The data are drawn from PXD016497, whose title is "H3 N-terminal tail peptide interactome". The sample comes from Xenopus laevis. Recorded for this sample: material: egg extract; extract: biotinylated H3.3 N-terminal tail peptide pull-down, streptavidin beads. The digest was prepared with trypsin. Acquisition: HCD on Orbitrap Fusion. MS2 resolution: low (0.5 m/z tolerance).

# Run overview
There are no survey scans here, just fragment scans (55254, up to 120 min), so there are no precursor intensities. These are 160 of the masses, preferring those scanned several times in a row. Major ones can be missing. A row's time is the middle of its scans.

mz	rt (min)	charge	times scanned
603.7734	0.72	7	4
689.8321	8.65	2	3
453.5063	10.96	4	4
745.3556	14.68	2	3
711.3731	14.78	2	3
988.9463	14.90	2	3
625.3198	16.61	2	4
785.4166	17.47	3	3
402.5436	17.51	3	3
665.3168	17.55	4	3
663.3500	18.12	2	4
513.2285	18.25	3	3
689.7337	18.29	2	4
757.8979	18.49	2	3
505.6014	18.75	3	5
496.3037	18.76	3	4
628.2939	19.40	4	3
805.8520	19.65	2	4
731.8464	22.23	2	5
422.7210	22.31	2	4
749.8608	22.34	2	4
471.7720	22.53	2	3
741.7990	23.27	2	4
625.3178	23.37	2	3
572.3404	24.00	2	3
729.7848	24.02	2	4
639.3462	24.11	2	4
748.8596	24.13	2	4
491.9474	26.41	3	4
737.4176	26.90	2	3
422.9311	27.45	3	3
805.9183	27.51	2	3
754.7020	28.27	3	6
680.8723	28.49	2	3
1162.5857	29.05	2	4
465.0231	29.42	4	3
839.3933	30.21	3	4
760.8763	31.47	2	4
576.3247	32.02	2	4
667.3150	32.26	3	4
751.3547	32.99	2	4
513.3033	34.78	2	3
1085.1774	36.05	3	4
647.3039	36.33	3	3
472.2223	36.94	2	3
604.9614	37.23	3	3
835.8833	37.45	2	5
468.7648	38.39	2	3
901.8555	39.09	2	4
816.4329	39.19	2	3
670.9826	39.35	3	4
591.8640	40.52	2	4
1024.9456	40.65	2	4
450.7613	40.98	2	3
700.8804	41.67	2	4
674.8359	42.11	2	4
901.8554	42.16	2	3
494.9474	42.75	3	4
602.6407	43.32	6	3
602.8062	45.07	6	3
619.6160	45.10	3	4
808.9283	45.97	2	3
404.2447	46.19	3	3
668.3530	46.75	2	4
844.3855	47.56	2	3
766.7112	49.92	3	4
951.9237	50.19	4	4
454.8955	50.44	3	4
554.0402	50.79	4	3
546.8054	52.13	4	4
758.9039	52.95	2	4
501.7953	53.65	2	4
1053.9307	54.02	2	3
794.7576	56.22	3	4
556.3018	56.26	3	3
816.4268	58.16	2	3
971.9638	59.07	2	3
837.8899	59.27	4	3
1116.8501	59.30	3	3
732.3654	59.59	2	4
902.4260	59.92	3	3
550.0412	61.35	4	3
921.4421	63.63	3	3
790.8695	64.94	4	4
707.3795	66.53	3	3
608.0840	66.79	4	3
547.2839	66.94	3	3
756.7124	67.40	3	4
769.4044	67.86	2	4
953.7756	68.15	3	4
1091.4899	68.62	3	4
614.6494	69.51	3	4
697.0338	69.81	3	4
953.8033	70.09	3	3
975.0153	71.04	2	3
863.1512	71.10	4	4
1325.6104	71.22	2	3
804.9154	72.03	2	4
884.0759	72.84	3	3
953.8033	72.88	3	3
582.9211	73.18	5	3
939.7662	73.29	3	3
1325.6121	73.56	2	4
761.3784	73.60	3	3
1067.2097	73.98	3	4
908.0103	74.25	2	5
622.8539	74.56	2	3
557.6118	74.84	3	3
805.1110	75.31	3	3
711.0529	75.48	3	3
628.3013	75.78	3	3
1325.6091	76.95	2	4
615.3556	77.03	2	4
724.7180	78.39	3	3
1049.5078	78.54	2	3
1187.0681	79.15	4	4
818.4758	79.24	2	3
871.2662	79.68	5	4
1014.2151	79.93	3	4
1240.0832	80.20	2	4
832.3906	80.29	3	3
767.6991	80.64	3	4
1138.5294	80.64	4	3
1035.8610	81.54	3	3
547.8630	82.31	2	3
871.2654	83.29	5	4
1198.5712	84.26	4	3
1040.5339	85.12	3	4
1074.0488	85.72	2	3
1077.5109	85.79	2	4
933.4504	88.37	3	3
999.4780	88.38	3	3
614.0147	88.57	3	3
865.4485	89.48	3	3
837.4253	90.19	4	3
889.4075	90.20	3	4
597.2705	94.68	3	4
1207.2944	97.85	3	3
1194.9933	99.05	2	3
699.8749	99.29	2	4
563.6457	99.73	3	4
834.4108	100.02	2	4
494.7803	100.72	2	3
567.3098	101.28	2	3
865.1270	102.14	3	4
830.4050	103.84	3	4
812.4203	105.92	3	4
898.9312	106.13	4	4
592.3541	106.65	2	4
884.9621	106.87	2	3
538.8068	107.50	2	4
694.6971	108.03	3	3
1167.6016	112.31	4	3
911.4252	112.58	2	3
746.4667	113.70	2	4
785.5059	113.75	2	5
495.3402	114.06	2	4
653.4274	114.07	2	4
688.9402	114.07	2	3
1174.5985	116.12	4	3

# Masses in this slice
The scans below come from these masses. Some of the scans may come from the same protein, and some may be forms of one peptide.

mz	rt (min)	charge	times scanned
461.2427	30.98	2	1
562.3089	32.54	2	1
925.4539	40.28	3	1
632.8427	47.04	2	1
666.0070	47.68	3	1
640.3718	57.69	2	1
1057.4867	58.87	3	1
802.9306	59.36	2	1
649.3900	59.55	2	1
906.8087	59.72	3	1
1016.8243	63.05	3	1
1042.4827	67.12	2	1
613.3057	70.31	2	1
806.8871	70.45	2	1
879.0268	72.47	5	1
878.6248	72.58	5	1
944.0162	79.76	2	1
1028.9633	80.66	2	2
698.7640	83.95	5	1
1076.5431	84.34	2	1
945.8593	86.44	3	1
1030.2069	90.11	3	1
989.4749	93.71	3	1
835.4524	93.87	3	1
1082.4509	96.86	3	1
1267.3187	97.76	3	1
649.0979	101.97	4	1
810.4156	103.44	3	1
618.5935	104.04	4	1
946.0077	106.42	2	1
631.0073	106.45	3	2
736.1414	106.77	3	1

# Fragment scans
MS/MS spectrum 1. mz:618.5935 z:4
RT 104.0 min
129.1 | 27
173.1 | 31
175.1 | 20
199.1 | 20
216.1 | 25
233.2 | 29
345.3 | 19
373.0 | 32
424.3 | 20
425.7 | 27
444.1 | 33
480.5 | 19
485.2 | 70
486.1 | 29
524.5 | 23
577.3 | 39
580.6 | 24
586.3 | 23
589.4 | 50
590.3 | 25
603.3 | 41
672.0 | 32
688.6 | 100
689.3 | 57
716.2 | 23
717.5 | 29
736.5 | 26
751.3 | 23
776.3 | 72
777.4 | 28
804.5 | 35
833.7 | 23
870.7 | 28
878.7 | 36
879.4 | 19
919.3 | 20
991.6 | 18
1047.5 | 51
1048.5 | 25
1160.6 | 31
Call: QITEMLPGILSQLGADSLTSLRK, probability 90%
From: Transcription factor BTF3 homolog 4 (btf3l4, Q4KLF5)
What each peak is: 129.1 is y1-H2O; 524.5 is y10^2; 580.6 is y11^2 or y17-NH3^3; 603.3 is b5; 688.6 is y13^2; 716.2 is b6; 717.5 is y6; 804.5 is y7; 878.7 is y17^2; 919.3 is y8; 991.6 is y19-H2O^2; 1047.5 is y10; 1048.5 is y10 isotope; 1160.6 is y11

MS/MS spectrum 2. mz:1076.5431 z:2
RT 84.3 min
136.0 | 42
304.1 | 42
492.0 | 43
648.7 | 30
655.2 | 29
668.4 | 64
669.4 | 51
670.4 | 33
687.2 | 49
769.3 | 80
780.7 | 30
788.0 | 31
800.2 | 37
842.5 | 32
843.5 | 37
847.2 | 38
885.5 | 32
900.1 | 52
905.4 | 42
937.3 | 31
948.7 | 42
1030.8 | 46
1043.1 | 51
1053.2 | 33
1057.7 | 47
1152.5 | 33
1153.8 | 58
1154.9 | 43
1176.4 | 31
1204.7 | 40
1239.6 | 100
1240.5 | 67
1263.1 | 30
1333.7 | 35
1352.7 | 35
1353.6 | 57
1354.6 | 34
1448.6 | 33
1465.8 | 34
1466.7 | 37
Call: SSELQAALLSGNLVNYCQNK, probability 90%
From: Protein transport protein Sec31A (XELAEV_18037117mg, A0A974CBZ2)
What each peak is: 136.0 is imm Y; 304.1 is b3; 492.0 is y4; 655.2 is y5; 687.2 is b7; 769.3 is y6; 800.2 is b8; 1057.7 is b11; 1152.5 is y10; 1239.6 is y11; 1240.5 is y11 isotope; 1352.7 is y12; 1465.8 is y13; 1466.7 is y13 isotope

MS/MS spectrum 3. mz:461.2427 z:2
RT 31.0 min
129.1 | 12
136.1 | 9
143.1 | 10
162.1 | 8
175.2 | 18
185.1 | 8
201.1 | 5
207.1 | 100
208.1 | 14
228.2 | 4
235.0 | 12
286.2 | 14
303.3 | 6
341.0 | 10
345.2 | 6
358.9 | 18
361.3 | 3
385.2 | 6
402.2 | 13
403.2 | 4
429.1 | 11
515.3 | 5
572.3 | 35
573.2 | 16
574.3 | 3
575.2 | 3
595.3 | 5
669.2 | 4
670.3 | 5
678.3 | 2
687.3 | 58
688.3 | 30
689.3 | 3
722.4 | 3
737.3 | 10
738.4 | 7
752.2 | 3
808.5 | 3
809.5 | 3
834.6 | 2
Call: SFDGLVQR, probability 99%
From: Protein transport protein Sec31A (XELAEV_18037117mg, A0A974CBZ2)
What each peak is: 175.2 is y1; 207.1 is a2; 235.0 is b2; 303.3 is y2; 385.2 is y3-NH3; 402.2 is y3; 403.2 is y3 isotope; 515.3 is y4; 572.3 is y5; 573.2 is y5 isotope; 670.3 is y6-NH3; 687.3 is y6; 688.3 is y6 isotope; 834.6 is y7

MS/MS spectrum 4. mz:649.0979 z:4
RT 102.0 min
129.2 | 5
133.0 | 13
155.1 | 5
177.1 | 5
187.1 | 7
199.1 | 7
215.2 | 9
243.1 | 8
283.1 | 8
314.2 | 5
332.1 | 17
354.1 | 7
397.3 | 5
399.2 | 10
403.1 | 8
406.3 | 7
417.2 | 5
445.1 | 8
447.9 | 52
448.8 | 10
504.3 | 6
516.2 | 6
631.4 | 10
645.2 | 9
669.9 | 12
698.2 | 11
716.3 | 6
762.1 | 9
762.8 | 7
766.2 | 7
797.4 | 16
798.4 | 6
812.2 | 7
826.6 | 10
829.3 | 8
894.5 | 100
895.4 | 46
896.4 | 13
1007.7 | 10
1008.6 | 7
Call: EGNASGVTLLEALDCIIPPQRPTAK, probability 90%
From: Elongation factor 1-alpha, oocyte form (eef1ao, P17507)
What each peak is: 129.2 is y1-H2O; 187.1 is b2; 283.1 is b3-H2O; 354.1 is b4-H2O; 399.2 is y4-NH3 or y7^2; 447.9 is y8^2; 504.3 is y9^2; 516.2 is b6; 669.9 is y12^2; 698.2 is b8-H2O; 716.3 is b8; 762.1 is y14^2; 797.4 is y7; 798.4 is y7 isotope; 812.2 is b9-NH3; 826.6 is y15^2; 829.3 is b9; 894.5 is y8; 895.4 is y8 isotope; 1007.7 is y9; 1008.6 is y9 isotope

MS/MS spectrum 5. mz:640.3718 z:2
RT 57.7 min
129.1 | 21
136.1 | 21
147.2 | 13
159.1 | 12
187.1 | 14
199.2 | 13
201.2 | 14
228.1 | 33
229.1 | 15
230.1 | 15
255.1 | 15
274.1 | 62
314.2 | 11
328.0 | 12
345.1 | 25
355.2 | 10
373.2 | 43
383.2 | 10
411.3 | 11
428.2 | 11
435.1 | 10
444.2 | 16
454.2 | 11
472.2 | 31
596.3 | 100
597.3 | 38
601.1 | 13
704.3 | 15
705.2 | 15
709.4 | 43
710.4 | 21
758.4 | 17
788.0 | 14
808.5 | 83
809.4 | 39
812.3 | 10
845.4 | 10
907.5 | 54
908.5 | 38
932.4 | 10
Call: SADVVVIPAGVPR, probability 99%
From: a variant or close relative of Malate dehydrogenase (mdh2.S, Q6GR58)
What each peak is: 159.1 is b2; 255.1 is y2-NH3; 274.1 is b3; 345.1 is a4; 355.2 is b4-H2O or y7^2; 373.2 is b4; 411.3 is y4-NH3; 428.2 is y4; 444.2 is a5; 454.2 is b5-H2O; 472.2 is b5; 596.3 is y6; 597.3 is y6 isotope; 709.4 is y7; 710.4 is y7 isotope; 808.5 is y8; 809.4 is y8 isotope; 907.5 is y9; 908.5 is y9 isotope

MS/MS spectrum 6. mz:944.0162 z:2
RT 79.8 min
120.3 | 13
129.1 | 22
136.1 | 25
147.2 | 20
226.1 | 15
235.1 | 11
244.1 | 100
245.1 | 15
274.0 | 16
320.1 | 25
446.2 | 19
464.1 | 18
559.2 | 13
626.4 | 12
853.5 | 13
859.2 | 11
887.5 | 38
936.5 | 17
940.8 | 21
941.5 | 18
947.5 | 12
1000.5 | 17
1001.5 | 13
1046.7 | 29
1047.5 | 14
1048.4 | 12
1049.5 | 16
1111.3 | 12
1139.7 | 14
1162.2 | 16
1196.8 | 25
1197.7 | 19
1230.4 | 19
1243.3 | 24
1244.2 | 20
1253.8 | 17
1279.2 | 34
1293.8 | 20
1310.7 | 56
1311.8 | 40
Call: GSFGDIGGPVITTQVTIPK, probability 90%
From: a variant or close relative of Heterogeneous nuclear ribonucleoprotein K (hnrnpk.S, Q7ZXK8)
What each peak is: 129.1 is y1-H2O; 147.2 is y1; 226.1 is y2-H2O; 244.1 is y2; 274.0 is b3-H2O; 446.2 is b5-H2O; 464.1 is b5; 559.2 is b6-H2O; 887.5 is y8; 1000.5 is b11 or y9; 1196.8 is y11; 1197.7 is y11 isotope; 1253.8 is y12; 1293.8 is y13-NH3; 1310.7 is y13; 1311.8 is y13 isotope

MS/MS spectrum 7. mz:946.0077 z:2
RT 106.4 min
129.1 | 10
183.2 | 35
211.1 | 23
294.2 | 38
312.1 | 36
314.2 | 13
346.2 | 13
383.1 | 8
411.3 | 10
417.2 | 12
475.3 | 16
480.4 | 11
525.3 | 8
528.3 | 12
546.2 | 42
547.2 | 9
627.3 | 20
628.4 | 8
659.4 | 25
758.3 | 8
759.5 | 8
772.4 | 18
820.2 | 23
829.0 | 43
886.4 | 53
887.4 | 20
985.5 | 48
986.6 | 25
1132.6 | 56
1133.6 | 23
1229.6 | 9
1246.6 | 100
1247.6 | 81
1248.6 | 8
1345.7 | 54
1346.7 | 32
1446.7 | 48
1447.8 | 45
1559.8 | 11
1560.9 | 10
Call: FSPLTVNFVNLLAENGR, probability 99%
From: ATP synthase peripheral stalk subunit OSCP, mitochondrial (LOC414601, Q6NTS9)
What each peak is: 314.2 is b3-H2O; 346.2 is y3; 417.2 is a4; 475.3 is y4; 528.3 is b5-H2O; 546.2 is y5 or b5; 627.3 is b6-H2O; 628.4 is b6-H2O isotope; 659.4 is y6; 759.5 is b7; 772.4 is y7; 820.2 is y15-H2O^2; 829.0 is y15^2; 886.4 is y8; 887.4 is y8 isotope; 985.5 is y9; 986.6 is y9 isotope; 1132.6 is y10; 1133.6 is y10 isotope; 1229.6 is y11-NH3; 1246.6 is y11; 1247.6 is y11 isotope; 1345.7 is y12; 1346.7 is y12 isotope; 1446.7 is y13; 1447.8 is y13 isotope; 1559.8 is y14; 1560.9 is y14 isotope

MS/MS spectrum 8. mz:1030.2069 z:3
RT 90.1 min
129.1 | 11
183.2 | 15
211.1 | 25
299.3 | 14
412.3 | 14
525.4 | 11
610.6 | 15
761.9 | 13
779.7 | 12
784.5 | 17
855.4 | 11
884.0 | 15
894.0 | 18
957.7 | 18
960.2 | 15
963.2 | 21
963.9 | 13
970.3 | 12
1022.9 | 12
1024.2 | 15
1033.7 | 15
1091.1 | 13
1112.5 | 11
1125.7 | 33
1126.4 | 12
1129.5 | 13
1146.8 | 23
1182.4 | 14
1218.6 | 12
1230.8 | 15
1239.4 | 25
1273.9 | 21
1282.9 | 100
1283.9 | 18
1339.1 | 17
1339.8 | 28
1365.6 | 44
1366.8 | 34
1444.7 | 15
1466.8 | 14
Call: NSPLISNLALYDIAHTPGVAADLSHIETR, probability 99%
From: Malate dehydrogenase (mdh2.S, Q6GR58)
What each peak is: 299.3 is b3; 412.3 is b4; 525.4 is b5; 855.4 is y7; 970.3 is y8; 1033.7 is y19^2; 1112.5 is y10; 1125.7 is y21^2; 1182.4 is y22^2; 1239.4 is y23^2; 1282.9 is y24^2; 1339.1 is y25^2; 1365.6 is y13; 1366.8 is y13 isotope; 1444.7 is y27^2; 1466.8 is y14

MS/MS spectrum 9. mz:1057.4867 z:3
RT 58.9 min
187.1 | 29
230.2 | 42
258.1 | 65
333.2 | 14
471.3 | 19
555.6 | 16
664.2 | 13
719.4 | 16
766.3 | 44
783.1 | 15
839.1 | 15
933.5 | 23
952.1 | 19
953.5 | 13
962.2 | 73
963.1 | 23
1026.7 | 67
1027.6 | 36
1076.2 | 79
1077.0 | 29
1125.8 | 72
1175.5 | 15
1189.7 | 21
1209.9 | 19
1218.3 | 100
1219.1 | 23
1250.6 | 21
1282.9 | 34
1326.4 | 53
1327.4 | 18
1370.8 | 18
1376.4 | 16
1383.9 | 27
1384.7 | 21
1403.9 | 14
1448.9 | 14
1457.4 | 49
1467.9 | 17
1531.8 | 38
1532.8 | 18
Call: AWFDSEGQVVEGTSISESRGGGTGGGNTNWK, probability 99%
From: Replication protein A 70 kDa DNA-binding subunit (rpa1, Q01588)
What each peak is: 230.2 is a2; 258.1 is b2; 333.2 is y2; 719.4 is y6; 783.1 is y16^2; 933.5 is y19^2; 962.2 is y20^2; 1026.7 is y21^2; 1076.2 is y22^2; 1125.8 is y23^2; 1189.7 is y24^2; 1218.3 is y25^2; 1282.9 is y26^2; 1326.4 is y27^2; 1383.9 is y28^2; 1457.4 is y29^2

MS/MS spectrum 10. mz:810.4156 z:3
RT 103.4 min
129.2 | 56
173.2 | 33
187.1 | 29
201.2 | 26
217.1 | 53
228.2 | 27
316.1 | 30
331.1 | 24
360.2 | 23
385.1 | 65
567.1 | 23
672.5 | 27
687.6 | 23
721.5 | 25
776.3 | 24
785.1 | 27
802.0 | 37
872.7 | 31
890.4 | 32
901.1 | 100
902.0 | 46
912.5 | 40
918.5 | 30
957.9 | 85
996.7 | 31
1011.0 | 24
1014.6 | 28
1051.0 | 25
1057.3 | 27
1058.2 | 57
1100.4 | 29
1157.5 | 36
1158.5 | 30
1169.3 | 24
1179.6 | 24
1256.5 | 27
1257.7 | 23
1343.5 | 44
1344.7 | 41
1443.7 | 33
Call: TDVSILGGMIVSVGDKYIDMSTK, probability 90%
From: ATP synthase peripheral stalk subunit OSCP, mitochondrial (LOC414601, Q6NTS9)
What each peak is: 217.1 is b2; 316.1 is b3; 385.1 is b4-H2O; 672.5 is y12^2; 872.7 is y16^2; 901.1 is y17^2; 957.9 is y18^2; 1057.3 is y20^2; 1100.4 is y9; 1157.5 is y10; 1158.5 is y10 isotope; 1256.5 is y11; 1343.5 is y12; 1344.7 is y12 isotope

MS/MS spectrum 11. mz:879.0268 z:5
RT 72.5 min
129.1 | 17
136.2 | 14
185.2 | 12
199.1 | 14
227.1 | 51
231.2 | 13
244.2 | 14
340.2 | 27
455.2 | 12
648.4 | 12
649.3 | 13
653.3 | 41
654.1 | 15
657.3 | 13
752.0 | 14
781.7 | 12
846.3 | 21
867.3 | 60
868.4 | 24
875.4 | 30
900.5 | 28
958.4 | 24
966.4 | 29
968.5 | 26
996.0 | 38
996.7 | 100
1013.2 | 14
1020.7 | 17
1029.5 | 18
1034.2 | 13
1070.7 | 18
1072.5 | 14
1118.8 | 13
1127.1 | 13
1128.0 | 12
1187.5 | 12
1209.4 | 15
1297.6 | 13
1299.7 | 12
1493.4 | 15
Call: LAEQFPRQVLDSKASKPEDIEEEDDDVPELVGNFDEASK picked at isotope +2, probability 90%
From: Transcription factor BTF3 homolog 4 (btf3l4, Q4KLF5)
What each peak is: 129.1 is y1-H2O; 185.2 is b2; 649.3 is b11^2; 653.3 is y12^2; 752.0 is b20^3; 867.3 is y8; 868.4 is y8 isotope; 966.4 is y9; 996.0 is b26^3; 996.7 is y27-H2O^3; 1013.2 is b18^2; 1070.7 is b19^2; 1127.1 is b20^2; 1297.6 is b11; 1493.4 is b26^2

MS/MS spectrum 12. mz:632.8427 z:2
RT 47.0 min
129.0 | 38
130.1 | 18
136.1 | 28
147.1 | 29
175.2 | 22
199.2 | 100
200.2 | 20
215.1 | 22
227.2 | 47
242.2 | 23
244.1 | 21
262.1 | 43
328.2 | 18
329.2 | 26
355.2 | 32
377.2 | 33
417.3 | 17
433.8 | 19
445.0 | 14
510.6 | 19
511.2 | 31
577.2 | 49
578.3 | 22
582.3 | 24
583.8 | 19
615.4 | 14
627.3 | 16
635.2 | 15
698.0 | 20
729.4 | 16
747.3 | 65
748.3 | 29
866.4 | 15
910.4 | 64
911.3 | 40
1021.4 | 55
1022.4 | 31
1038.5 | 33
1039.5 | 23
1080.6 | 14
Call: ILQYGITVDDK, probability 99%
From: Importin 9 L homeolog isoform X1 (ipo9.L, A0A8J0UEZ2)
What each peak is: 129.0 is y1-H2O; 136.1 is imm Y; 147.1 is y1; 199.2 is a2; 227.2 is b2; 244.1 is y2-H2O; 262.1 is y2; 355.2 is b3; 377.2 is y3; 577.2 is y5; 578.3 is y5 isotope; 729.4 is y7-H2O; 747.3 is y7; 748.3 is y7 isotope; 910.4 is y8; 911.3 is y8 isotope; 1021.4 is y9-NH3; 1022.4 is y9-NH3 isotope; 1038.5 is y9; 1039.5 is y9 isotope

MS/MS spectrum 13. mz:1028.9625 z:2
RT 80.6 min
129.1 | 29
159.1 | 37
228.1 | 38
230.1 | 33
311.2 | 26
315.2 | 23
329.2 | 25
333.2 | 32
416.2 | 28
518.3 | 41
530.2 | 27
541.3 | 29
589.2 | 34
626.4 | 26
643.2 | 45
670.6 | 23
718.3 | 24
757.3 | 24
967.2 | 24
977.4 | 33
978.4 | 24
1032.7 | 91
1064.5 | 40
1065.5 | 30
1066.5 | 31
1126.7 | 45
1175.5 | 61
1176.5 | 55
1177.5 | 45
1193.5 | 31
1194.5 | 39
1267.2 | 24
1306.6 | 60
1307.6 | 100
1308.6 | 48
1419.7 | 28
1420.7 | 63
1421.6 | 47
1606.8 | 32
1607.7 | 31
Call: no confident match

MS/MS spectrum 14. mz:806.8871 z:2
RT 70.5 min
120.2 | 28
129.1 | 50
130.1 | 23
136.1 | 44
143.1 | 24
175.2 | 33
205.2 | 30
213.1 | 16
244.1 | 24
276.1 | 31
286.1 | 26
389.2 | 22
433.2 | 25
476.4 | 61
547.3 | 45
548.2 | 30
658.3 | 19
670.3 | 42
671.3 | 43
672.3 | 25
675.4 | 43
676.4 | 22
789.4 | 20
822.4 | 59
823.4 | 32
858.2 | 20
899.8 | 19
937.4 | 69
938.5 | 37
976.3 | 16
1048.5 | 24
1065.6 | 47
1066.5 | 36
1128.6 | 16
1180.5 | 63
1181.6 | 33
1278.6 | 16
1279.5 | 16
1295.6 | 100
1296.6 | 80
Call: FGIDDQDFQASLTR, probability 99%
From: a variant or close relative of Phosphatidylinositol 5-phosphate 4-kinase type-2 gamma (pip4k2c, Q5PQ01)
What each peak is: 175.2 is y1; 205.2 is b2; 276.1 is y2; 389.2 is y3; 433.2 is b4; 476.4 is y4; 547.3 is y5; 658.3 is b6-H2O or y6-NH3; 675.4 is y6; 822.4 is y7; 823.4 is y7 isotope; 937.4 is y8; 938.5 is y8 isotope; 1048.5 is y9-NH3 or b9-H2O; 1065.6 is y9; 1066.5 is y9 isotope; 1180.5 is y10; 1181.6 is y10 isotope; 1278.6 is y11-NH3; 1279.5 is y11-NH3 isotope; 1295.6 is y11; 1296.6 is y11 isotope

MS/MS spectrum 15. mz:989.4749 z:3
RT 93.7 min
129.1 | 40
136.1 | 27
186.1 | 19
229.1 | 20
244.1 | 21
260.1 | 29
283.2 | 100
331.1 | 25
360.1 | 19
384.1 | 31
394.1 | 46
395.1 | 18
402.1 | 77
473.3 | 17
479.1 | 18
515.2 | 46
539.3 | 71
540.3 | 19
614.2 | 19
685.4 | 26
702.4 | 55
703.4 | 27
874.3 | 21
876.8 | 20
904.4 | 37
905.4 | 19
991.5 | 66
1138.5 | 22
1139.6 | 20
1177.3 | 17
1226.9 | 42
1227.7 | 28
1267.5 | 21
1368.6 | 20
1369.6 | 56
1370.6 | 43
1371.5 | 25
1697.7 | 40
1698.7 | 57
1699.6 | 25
Call: SGDAAIVEMIPGKPMCVESFSDYPPLGR, probability 90%
From: Elongation factor 1-alpha, oocyte form (eef1ao, P17507)
What each peak is: 136.1 is imm Y; 260.1 is b3; 331.1 is b4; 384.1 is b5-H2O; 402.1 is b5; 515.2 is b6; 539.3 is y5; 540.3 is y5 isotope; 614.2 is b7; 702.4 is y6; 703.4 is y6 isotope; 874.3 is b9; 904.4 is y8; 905.4 is y8 isotope; 1138.5 is y10; 1139.6 is y10 isotope; 1177.3 is y21^2; 1226.9 is y22^2; 1267.5 is y11; 1368.6 is b26^2; 1697.7 is y15

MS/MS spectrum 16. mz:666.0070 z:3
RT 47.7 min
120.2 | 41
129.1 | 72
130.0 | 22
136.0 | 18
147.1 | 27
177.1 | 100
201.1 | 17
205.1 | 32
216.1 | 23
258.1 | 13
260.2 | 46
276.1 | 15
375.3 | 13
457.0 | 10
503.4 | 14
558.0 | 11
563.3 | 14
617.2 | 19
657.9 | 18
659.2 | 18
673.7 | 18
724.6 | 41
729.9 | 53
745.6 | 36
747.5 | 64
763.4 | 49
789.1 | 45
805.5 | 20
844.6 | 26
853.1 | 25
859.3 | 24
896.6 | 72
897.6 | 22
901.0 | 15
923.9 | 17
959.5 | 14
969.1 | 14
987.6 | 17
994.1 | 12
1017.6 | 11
Call: GFSQESEMLKDQIKDLK, probability 99%
From: LOC100037176 protein (LOC100037176, A2VD69)
What each peak is: 120.2 is imm F; 129.1 is y1-H2O; 147.1 is y1; 177.1 is a2; 205.1 is b2; 260.2 is y2; 375.3 is y3; 503.4 is y4; 724.6 is y12^2; 747.5 is b13^2; 789.1 is y13^2; 853.1 is y14^2; 896.6 is y15^2; 987.6 is y8

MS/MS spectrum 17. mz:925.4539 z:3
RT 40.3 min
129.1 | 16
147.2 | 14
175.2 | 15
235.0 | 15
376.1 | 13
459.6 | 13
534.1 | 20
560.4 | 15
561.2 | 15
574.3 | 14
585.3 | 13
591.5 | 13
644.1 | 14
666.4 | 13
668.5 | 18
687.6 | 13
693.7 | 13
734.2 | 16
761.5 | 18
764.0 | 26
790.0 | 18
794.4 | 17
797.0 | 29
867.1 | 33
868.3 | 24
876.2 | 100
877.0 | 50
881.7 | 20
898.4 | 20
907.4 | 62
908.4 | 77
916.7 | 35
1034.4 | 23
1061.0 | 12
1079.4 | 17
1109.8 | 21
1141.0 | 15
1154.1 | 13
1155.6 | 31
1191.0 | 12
Call: unknown

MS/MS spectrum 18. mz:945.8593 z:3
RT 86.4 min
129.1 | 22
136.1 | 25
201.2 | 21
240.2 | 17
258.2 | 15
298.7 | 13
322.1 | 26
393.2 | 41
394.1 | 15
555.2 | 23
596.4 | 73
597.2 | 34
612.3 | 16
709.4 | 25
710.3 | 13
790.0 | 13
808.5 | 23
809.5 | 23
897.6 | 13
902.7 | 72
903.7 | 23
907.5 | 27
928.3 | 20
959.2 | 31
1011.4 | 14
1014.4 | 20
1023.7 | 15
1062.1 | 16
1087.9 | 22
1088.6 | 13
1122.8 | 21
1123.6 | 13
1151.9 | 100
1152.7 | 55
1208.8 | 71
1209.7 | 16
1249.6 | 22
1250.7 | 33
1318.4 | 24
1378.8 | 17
Call: VTGYLGAEQLPESLKGADVVVIPAGVPR, probability 99%
From: Malate dehydrogenase (mdh2.S, Q6GR58)
What each peak is: 136.1 is imm Y; 201.2 is b2; 240.2 is b3-H2O; 258.2 is b3; 298.7 is y6^2; 393.2 is a4; 596.4 is y6; 597.2 is y6 isotope; 709.4 is y7; 710.3 is y7 isotope; 808.5 is y8; 902.7 is y18^2; 907.5 is y9; 959.2 is y19^2; 1014.4 is b20^2 or b10-H2O; 1087.9 is y21^2; 1151.9 is y23^2; 1249.6 is y13; 1318.4 is y26^2

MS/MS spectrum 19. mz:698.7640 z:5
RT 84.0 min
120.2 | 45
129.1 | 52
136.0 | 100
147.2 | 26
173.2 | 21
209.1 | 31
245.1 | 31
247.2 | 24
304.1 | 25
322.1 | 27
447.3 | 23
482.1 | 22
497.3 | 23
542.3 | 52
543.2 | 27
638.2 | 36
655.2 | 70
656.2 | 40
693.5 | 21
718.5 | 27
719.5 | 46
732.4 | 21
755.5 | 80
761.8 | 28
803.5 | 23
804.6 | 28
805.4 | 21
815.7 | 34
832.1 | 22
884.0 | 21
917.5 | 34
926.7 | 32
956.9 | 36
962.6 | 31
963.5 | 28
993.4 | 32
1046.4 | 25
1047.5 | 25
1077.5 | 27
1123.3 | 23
Call: AHYGLLFDEYQGLAHLEALELLSKESDAKTK, probability 90%
From: Protein FAM114A2 (XELAEV_18019985mg, A0A974D6Y5)
What each peak is: 120.2 is imm F; 129.1 is y1-H2O; 136.0 is imm Y; 147.2 is y1; 209.1 is b2; 447.3 is y4; 497.3 is y9^2; 542.3 is b5; 638.2 is y17^3; 718.5 is y20^3; 815.7 is y22^3; 917.5 is b8; 956.9 is y17^2; 993.4 is y9; 1046.4 is b9; 1077.5 is y20^2

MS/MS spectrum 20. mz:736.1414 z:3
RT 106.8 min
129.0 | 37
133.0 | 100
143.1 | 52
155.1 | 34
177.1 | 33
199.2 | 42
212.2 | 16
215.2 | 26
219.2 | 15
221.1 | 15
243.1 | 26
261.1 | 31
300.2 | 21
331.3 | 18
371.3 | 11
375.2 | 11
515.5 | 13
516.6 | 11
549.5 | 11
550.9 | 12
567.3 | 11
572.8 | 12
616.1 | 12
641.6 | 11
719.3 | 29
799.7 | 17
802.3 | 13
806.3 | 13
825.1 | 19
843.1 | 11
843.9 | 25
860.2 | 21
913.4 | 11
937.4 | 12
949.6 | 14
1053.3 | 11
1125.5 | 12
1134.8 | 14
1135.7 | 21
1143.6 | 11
Call: no peptide assigned

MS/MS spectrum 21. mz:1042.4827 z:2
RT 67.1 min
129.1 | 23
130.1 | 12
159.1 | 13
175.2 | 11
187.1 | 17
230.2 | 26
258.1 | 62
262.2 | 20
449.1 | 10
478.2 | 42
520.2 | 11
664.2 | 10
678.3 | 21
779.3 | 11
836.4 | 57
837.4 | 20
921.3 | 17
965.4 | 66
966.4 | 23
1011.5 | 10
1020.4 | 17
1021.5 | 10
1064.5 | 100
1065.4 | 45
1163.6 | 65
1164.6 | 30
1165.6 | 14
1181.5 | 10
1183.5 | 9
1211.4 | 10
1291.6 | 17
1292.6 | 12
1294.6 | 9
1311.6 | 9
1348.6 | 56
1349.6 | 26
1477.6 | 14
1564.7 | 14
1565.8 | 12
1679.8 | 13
Call: AWFDSEGQVVEGTSISESR, probability 99%
From: Replication protein A 70 kDa DNA-binding subunit (rpa1, Q01588)
What each peak is: 159.1 is imm W; 175.2 is y1; 230.2 is a2; 258.1 is b2; 262.2 is y2; 478.2 is y4; 520.2 is b4; 678.3 is y6; 779.3 is y7; 836.4 is y8; 837.4 is y8 isotope; 921.3 is b8; 965.4 is y9; 966.4 is y9 isotope; 1020.4 is b9; 1021.5 is b9 isotope; 1064.5 is y10; 1065.4 is y10 isotope; 1163.6 is y11; 1164.6 is y11 isotope; 1291.6 is y12; 1292.6 is y12 isotope; 1348.6 is y13; 1349.6 is y13 isotope; 1477.6 is y14; 1564.7 is y15; 1565.8 is y15 isotope; 1679.8 is y16

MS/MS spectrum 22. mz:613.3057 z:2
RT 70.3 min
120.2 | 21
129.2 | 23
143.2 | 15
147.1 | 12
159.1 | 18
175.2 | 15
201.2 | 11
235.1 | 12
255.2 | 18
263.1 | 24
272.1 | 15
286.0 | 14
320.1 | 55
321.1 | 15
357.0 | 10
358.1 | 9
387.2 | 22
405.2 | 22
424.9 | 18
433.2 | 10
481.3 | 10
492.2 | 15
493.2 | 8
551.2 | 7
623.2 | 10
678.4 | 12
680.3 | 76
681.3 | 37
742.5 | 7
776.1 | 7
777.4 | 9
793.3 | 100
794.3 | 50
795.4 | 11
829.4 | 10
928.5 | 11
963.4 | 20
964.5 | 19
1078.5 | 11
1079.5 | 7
Call: FDGILGMGYPR, probability 99%
From: Cathepsin D (ctsd.S, Q52KV1)
What each peak is: 175.2 is y1; 235.1 is a2; 255.2 is y2-NH3; 263.1 is b2; 272.1 is y2; 320.1 is b3; 405.2 is a4; 433.2 is b4; 492.2 is y4; 623.2 is y5; 680.3 is y6; 681.3 is y6 isotope; 793.3 is y7; 794.3 is y7 isotope; 963.4 is y9; 1078.5 is y10; 1079.5 is y10 isotope

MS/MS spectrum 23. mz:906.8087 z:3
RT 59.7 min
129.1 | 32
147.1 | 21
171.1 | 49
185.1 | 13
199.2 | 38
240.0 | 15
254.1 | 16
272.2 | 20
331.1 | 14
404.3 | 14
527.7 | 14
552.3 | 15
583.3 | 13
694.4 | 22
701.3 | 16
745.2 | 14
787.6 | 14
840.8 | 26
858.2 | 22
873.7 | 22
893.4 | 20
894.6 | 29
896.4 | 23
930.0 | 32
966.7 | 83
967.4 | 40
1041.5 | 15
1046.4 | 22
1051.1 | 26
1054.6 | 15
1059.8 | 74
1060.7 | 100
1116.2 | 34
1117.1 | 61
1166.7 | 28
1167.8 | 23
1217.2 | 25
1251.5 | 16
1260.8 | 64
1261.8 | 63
Call: VVSTTLWGEDADKFDGSRQPVVAIK, probability 90%
From: Replication protein A 70 kDa DNA-binding subunit (rpa1, Q01588)
What each peak is: 129.1 is y1-H2O; 147.1 is y1; 171.1 is a2; 199.2 is b2; 331.1 is y3; 583.3 is b6-H2O; 787.6 is b7; 840.8 is y23^3; 858.2 is b24^3; 873.7 is y16^2; 966.7 is y18^2; 1054.6 is y10; 1059.8 is y19^2; 1116.2 is y20^2; 1166.7 is y21^2; 1217.2 is y22^2; 1260.8 is y23^2

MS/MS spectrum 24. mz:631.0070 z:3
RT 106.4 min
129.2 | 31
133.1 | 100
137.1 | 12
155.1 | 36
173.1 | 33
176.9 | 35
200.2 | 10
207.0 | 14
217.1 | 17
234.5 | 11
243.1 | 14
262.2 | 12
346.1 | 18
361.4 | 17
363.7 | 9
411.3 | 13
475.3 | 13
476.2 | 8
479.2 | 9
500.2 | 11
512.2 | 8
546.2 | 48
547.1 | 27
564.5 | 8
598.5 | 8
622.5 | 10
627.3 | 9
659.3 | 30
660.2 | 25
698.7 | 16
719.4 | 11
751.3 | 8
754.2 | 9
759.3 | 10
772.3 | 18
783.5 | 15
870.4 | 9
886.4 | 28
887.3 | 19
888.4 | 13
Same neutral mass as scan 7, in a different charge state and at about the same time. The peaks in common include scan 7's b7, y3, y4, y6, y7 and y8.
Call: FSPLTVNFVNLLAENGR, probability 90%
From: ATP synthase peripheral stalk subunit OSCP, mitochondrial (LOC414601, Q6NTS9)
What each peak is: 207.0 is a2; 217.1 is b2-H2O; 346.1 is y3; 475.3 is y4; 546.2 is y5 or b5; 627.3 is b6-H2O; 659.3 is y6; 759.3 is b7; 772.3 is y7; 886.4 is y8; 887.3 is y8 isotope

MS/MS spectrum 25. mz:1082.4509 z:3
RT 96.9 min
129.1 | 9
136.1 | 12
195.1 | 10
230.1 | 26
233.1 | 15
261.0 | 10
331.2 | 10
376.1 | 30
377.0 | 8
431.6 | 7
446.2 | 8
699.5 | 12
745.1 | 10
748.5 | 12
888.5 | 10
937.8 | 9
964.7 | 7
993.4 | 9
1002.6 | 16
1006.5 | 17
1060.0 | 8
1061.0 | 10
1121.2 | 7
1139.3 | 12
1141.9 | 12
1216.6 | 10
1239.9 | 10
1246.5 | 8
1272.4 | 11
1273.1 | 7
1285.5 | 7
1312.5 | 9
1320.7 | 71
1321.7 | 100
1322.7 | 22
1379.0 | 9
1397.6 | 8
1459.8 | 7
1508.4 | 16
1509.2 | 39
Call: TQPYDPNFYDETYDYGGFTMMFDDRR picked at isotope +1, probability 90%
From: Heterogeneous nuclear ribonucleoprotein K (hnrnpk.S, Q7ZXK8)
What each peak is: 136.1 is imm Y; 230.1 is b2; 331.2 is y2; 446.2 is y3; 748.5 is y12^2; 937.8 is y15^2; 993.4 is y16-H2O^2; 1002.6 is y16^2; 1060.0 is y17^2; 1141.9 is y18^2; 1272.4 is y20^2; 1320.7 is y21^2; 1459.8 is y23^2; 1508.4 is y24^2

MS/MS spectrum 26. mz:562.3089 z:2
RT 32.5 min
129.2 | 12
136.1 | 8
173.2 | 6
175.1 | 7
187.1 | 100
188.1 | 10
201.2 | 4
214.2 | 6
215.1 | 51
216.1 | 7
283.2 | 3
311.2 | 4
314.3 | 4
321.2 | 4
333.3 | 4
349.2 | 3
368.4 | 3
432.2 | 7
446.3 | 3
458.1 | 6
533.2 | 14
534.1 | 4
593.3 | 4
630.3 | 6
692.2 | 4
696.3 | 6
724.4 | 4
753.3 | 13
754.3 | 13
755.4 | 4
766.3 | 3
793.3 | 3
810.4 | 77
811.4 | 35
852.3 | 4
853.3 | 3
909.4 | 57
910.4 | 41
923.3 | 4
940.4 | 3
Call: TLVGGYTVTGR, probability 99%
From: LOC100037176 protein (LOC100037176, A2VD69)
What each peak is: 136.1 is imm Y; 175.1 is y1; 187.1 is a2; 214.2 is y2-H2O; 215.1 is b2; 314.3 is b3; 333.3 is y3; 432.2 is y4; 533.2 is y5; 534.1 is y5 isotope; 692.2 is b7; 696.3 is y6; 753.3 is y7; 793.3 is y8-NH3; 810.4 is y8; 811.4 is y8 isotope; 909.4 is y9; 910.4 is y9 isotope

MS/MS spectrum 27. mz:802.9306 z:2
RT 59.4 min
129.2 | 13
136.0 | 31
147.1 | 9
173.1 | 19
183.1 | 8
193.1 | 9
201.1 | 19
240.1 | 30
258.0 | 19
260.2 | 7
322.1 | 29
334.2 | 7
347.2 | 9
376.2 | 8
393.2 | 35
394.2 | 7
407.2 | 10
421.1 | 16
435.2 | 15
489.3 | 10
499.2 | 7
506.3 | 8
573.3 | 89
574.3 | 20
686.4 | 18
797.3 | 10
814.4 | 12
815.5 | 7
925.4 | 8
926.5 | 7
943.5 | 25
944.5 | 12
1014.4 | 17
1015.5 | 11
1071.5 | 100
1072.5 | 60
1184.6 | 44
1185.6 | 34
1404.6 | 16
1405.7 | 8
Call: VTGYLGAEQLPESLK, probability 99%
From: Malate dehydrogenase (mdh2.S, Q6GR58)
What each peak is: 136.0 is imm Y; 147.1 is y1; 173.1 is a2; 183.1 is b2-H2O; 201.1 is b2; 240.1 is b3-H2O; 258.0 is b3; 260.2 is y2; 347.2 is y3; 393.2 is a4; 421.1 is b4; 506.3 is a5; 573.3 is y5; 574.3 is y5 isotope; 686.4 is y6; 797.3 is y7-NH3; 814.4 is y7; 815.5 is y7 isotope; 925.4 is y8-H2O; 943.5 is y8; 944.5 is y8 isotope; 1014.4 is y9 or b10-H2O; 1071.5 is y10; 1072.5 is y10 isotope; 1184.6 is y11; 1185.6 is y11 isotope; 1404.6 is y13; 1405.7 is y13 isotope

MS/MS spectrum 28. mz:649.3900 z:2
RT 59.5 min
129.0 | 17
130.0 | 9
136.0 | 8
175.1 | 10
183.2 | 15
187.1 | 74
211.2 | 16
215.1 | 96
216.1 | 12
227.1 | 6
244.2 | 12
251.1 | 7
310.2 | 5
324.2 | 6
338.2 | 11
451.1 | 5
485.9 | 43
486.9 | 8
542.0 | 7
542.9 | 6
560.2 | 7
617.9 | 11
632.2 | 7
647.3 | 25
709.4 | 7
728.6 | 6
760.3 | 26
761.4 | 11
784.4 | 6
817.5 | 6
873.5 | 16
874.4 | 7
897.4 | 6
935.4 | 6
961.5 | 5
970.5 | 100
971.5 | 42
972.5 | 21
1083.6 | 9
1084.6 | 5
Call: TIIPLISQSTPK, probability 99%
From: Malate dehydrogenase (mdh2.S, Q6GR58)
What each peak is: 129.0 is y1-H2O; 187.1 is a2; 215.1 is b2; 227.1 is y2-NH3; 244.2 is y2; 310.2 is b3-H2O; 324.2 is y6^2; 485.9 is y9^2; 560.2 is y5; 647.3 is y6; 760.3 is y7; 761.4 is y7 isotope; 873.5 is y8; 874.4 is y8 isotope; 935.4 is b9-H2O; 970.5 is y9; 971.5 is y9 isotope; 1083.6 is y10; 1084.6 is y10 isotope

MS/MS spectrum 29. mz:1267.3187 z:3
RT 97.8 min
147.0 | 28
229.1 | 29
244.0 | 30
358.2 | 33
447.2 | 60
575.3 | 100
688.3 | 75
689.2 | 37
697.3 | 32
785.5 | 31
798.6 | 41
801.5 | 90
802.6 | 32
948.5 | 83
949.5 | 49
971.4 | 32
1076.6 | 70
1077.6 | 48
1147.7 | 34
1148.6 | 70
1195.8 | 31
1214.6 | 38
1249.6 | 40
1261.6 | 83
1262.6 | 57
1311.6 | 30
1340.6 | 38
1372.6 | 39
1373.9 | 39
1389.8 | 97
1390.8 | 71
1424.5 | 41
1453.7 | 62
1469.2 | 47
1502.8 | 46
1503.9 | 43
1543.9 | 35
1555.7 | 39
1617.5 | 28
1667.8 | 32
Call: IDEPLEGSDDRIITITGTQDQIQNAQFLLQNSVK, probability 99%
From: Heterogeneous nuclear ribonucleoprotein K (hnrnpk.S, Q7ZXK8)
What each peak is: 147.0 is y1; 229.1 is b2; 358.2 is b3; 447.2 is y4; 575.3 is y5; 688.3 is y6; 689.2 is y6 isotope; 697.3 is b6; 801.5 is y7; 802.6 is y7 isotope; 948.5 is y8; 949.5 is y8 isotope; 1076.6 is y9; 1077.6 is y9 isotope; 1147.7 is y10; 1148.6 is y31^3; 1340.6 is b12; 1389.8 is y12; 1390.8 is y12 isotope; 1453.7 is b13; 1502.8 is y13; 1503.9 is y13 isotope; 1667.8 is b15

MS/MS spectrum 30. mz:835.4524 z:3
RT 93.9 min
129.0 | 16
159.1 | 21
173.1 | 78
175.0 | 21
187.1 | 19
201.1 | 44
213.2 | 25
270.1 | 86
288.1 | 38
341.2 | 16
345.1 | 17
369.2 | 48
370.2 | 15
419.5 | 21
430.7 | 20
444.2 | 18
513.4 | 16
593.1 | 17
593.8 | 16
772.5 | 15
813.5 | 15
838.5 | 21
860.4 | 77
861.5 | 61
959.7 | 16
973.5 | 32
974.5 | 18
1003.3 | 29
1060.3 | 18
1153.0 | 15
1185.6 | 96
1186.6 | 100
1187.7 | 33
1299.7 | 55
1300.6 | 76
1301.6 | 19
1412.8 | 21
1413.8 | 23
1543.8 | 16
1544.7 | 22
Call: SLSVLSSSTVMINPDIPEAFKLR, probability 95%
From: Replication protein A 70 kDa DNA-binding subunit (rpa1, Q01588)
What each peak is: 173.1 is a2; 175.0 is y1; 201.1 is b2; 270.1 is b3-H2O or y2-H2O; 288.1 is b3 or y2; 369.2 is b4-H2O; 370.2 is b4-H2O isotope; 430.7 is y7^2; 593.8 is y10^2; 772.5 is y13^2; 860.4 is y7; 959.7 is y17^2; 973.5 is y8; 974.5 is y8 isotope; 1003.3 is y18^2; 1153.0 is y21^2; 1185.6 is y10; 1299.7 is y11; 1412.8 is y12; 1413.8 is y12 isotope; 1543.8 is y13

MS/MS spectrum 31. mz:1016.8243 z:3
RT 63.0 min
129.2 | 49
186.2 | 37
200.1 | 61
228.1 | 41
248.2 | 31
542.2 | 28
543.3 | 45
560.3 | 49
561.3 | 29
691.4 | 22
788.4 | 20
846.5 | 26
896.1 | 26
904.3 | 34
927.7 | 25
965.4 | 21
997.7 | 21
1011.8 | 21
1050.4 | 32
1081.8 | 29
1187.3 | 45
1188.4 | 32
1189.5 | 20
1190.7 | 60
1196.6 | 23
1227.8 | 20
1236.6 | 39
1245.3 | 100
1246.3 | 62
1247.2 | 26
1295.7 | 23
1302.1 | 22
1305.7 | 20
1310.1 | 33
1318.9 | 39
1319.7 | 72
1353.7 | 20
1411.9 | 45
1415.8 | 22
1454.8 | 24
Call: NIGKFPTETQEEFLNIHQECEIEATK, probability 90%
From: LOC100037176 protein (LOC100037176, A2VD69)
What each peak is: 129.2 is y1-H2O; 200.1 is a2; 228.1 is b2; 248.2 is y2; 542.2 is b5-H2O; 560.3 is b5; 561.3 is y5; 1050.4 is y9; 1081.8 is y18^2; 1187.3 is y10; 1188.4 is y10 isotope; 1196.6 is y20^2; 1245.3 is y21^2; 1318.9 is y22^2

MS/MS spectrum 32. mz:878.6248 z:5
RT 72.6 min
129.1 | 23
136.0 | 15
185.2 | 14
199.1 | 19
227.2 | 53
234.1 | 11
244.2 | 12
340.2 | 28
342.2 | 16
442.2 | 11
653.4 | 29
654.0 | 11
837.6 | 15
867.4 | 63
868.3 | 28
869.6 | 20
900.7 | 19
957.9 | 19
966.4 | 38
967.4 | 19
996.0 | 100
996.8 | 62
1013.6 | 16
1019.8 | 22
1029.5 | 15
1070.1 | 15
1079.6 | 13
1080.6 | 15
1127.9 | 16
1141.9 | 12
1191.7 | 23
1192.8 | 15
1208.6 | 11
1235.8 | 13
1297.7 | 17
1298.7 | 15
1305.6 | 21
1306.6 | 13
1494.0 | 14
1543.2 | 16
Call: LAEQFPRQVLDSKASKPEDIEEEDDDVPELVGNFDEASK, probability 90%
From: Transcription factor BTF3 homolog 4 (btf3l4, Q4KLF5)
What each peak is: 129.1 is y1-H2O; 185.2 is b2; 234.1 is y2; 442.2 is b4; 653.4 is y12^2; 867.4 is y8; 868.3 is y8 isotope; 966.4 is y9; 967.4 is y9 isotope; 996.0 is b26^3; 1070.1 is y29^3; 1079.6 is y10; 1141.9 is b30^3; 1191.7 is b21^2; 1208.6 is y11; 1297.7 is b11; 1298.7 is b11 isotope; 1305.6 is y12; 1306.6 is y12 isotope

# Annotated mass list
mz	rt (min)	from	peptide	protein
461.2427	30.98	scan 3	SFDGLVQR	Protein transport protein Sec31A (A0A974CBZ2)
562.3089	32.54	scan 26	TLVGGYTVTGR	LOC100037176 protein (A2VD69)
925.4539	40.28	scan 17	unknown	-
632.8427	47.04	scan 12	ILQYGITVDDK	ipo9.L
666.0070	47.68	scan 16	GFSQESEMLKDQIKDLK	LOC100037176 protein (A2VD69)
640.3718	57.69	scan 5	SADVVVIPAGVPR	a variant or close relative of mdh2.S
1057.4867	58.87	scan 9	AWFDSEGQVVEGTSISESRGGGTGGGNTNWK	rpa1
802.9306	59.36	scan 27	VTGYLGAEQLPESLK	mdh2.S
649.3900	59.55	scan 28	TIIPLISQSTPK	mdh2.S
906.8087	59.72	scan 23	VVSTTLWGEDADKFDGSRQPVVAIK	rpa1
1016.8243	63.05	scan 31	NIGKFPTETQEEFLNIHQECEIEATK	LOC100037176 protein (A2VD69)
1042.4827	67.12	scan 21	AWFDSEGQVVEGTSISESR	rpa1
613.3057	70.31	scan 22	FDGILGMGYPR	ctsd.S
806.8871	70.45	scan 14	FGIDDQDFQASLTR	a variant or close relative of pip4k2c
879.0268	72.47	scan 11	LAEQFPRQVLDSKASKPEDIEEEDDDVPELVGNFDEASK picked at isotope +2	btf3l4
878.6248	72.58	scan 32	LAEQFPRQVLDSKASKPEDIEEEDDDVPELVGNFDEASK	btf3l4
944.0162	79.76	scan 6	GSFGDIGGPVITTQVTIPK	a variant or close relative of hnrnpk.S
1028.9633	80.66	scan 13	unknown	-
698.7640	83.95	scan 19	AHYGLLFDEYQGLAHLEALELLSKESDAKTK	Protein FAM114A2 (A0A974D6Y5)
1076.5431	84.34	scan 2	SSELQAALLSGNLVNYCQNK	Protein transport protein Sec31A (A0A974CBZ2)
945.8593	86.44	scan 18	VTGYLGAEQLPESLKGADVVVIPAGVPR	mdh2.S
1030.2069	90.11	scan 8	NSPLISNLALYDIAHTPGVAADLSHIETR	mdh2.S
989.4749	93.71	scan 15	SGDAAIVEMIPGKPMCVESFSDYPPLGR	eef1ao
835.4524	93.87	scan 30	SLSVLSSSTVMINPDIPEAFKLR	rpa1
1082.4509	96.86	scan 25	TQPYDPNFYDETYDYGGFTMMFDDRR picked at isotope +1	hnrnpk.S
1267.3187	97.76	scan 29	IDEPLEGSDDRIITITGTQDQIQNAQFLLQNSVK	hnrnpk.S
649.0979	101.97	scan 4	EGNASGVTLLEALDCIIPPQRPTAK	eef1ao
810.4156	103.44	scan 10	TDVSILGGMIVSVGDKYIDMSTK	ATP synthase peripheral stalk subunit OSCP, mitochondrial (Q6NTS9)
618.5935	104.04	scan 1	QITEMLPGILSQLGADSLTSLRK	btf3l4
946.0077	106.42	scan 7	FSPLTVNFVNLLAENGR	ATP synthase peripheral stalk subunit OSCP, mitochondrial (Q6NTS9)
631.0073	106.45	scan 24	FSPLTVNFVNLLAENGR	ATP synthase peripheral stalk subunit OSCP, mitochondrial (Q6NTS9)
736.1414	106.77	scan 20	unknown	-

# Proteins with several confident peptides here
- Scans 1, 11 and 32: 2 peptides of Transcription factor BTF3 homolog 4 (btf3l4, Q4KLF5). These scans cover residues 93-154 of its 158 residues.
- Scans 2 and 3: 2 peptides of Protein transport protein Sec31A (XELAEV_18037117mg, A0A974CBZ2). These scans cover residues 439-458 and 1115-1122 of its 1213 residues.
- Scans 4 and 15: 2 peptides of Elongation factor 1-alpha, oocyte form (eef1ao, P17507). These scans cover residues 220-244 and 396-423 of its 461 residues.
- Scans 5, 8, 18, 27 and 28: 5 peptides of Malate dehydrogenase (mdh2.S, Q6GR58) or of its close relatives.
- Scans 6, 25 and 29: 3 peptides of Heterogeneous nuclear ribonucleoprotein K (hnrnpk.S, Q7ZXK8) or of its close relatives.
- Scans 7, 10 and 24: 2 peptides of ATP synthase peripheral stalk subunit OSCP, mitochondrial (LOC414601, Q6NTS9). These scans cover residues 115-131 and 191-213 of its 227 residues.
- Scans 9, 21, 23 and 30: 4 peptides of Replication protein A 70 kDa DNA-binding subunit (rpa1, Q01588). These scans cover residues 346-370 and 381-434 of its 609 residues.
- Scans 16, 26 and 31: 3 peptides of LOC100037176 protein (LOC100037176, A2VD69). These scans cover residues 278-288, 339-364 and 562-578 of its 611 residues.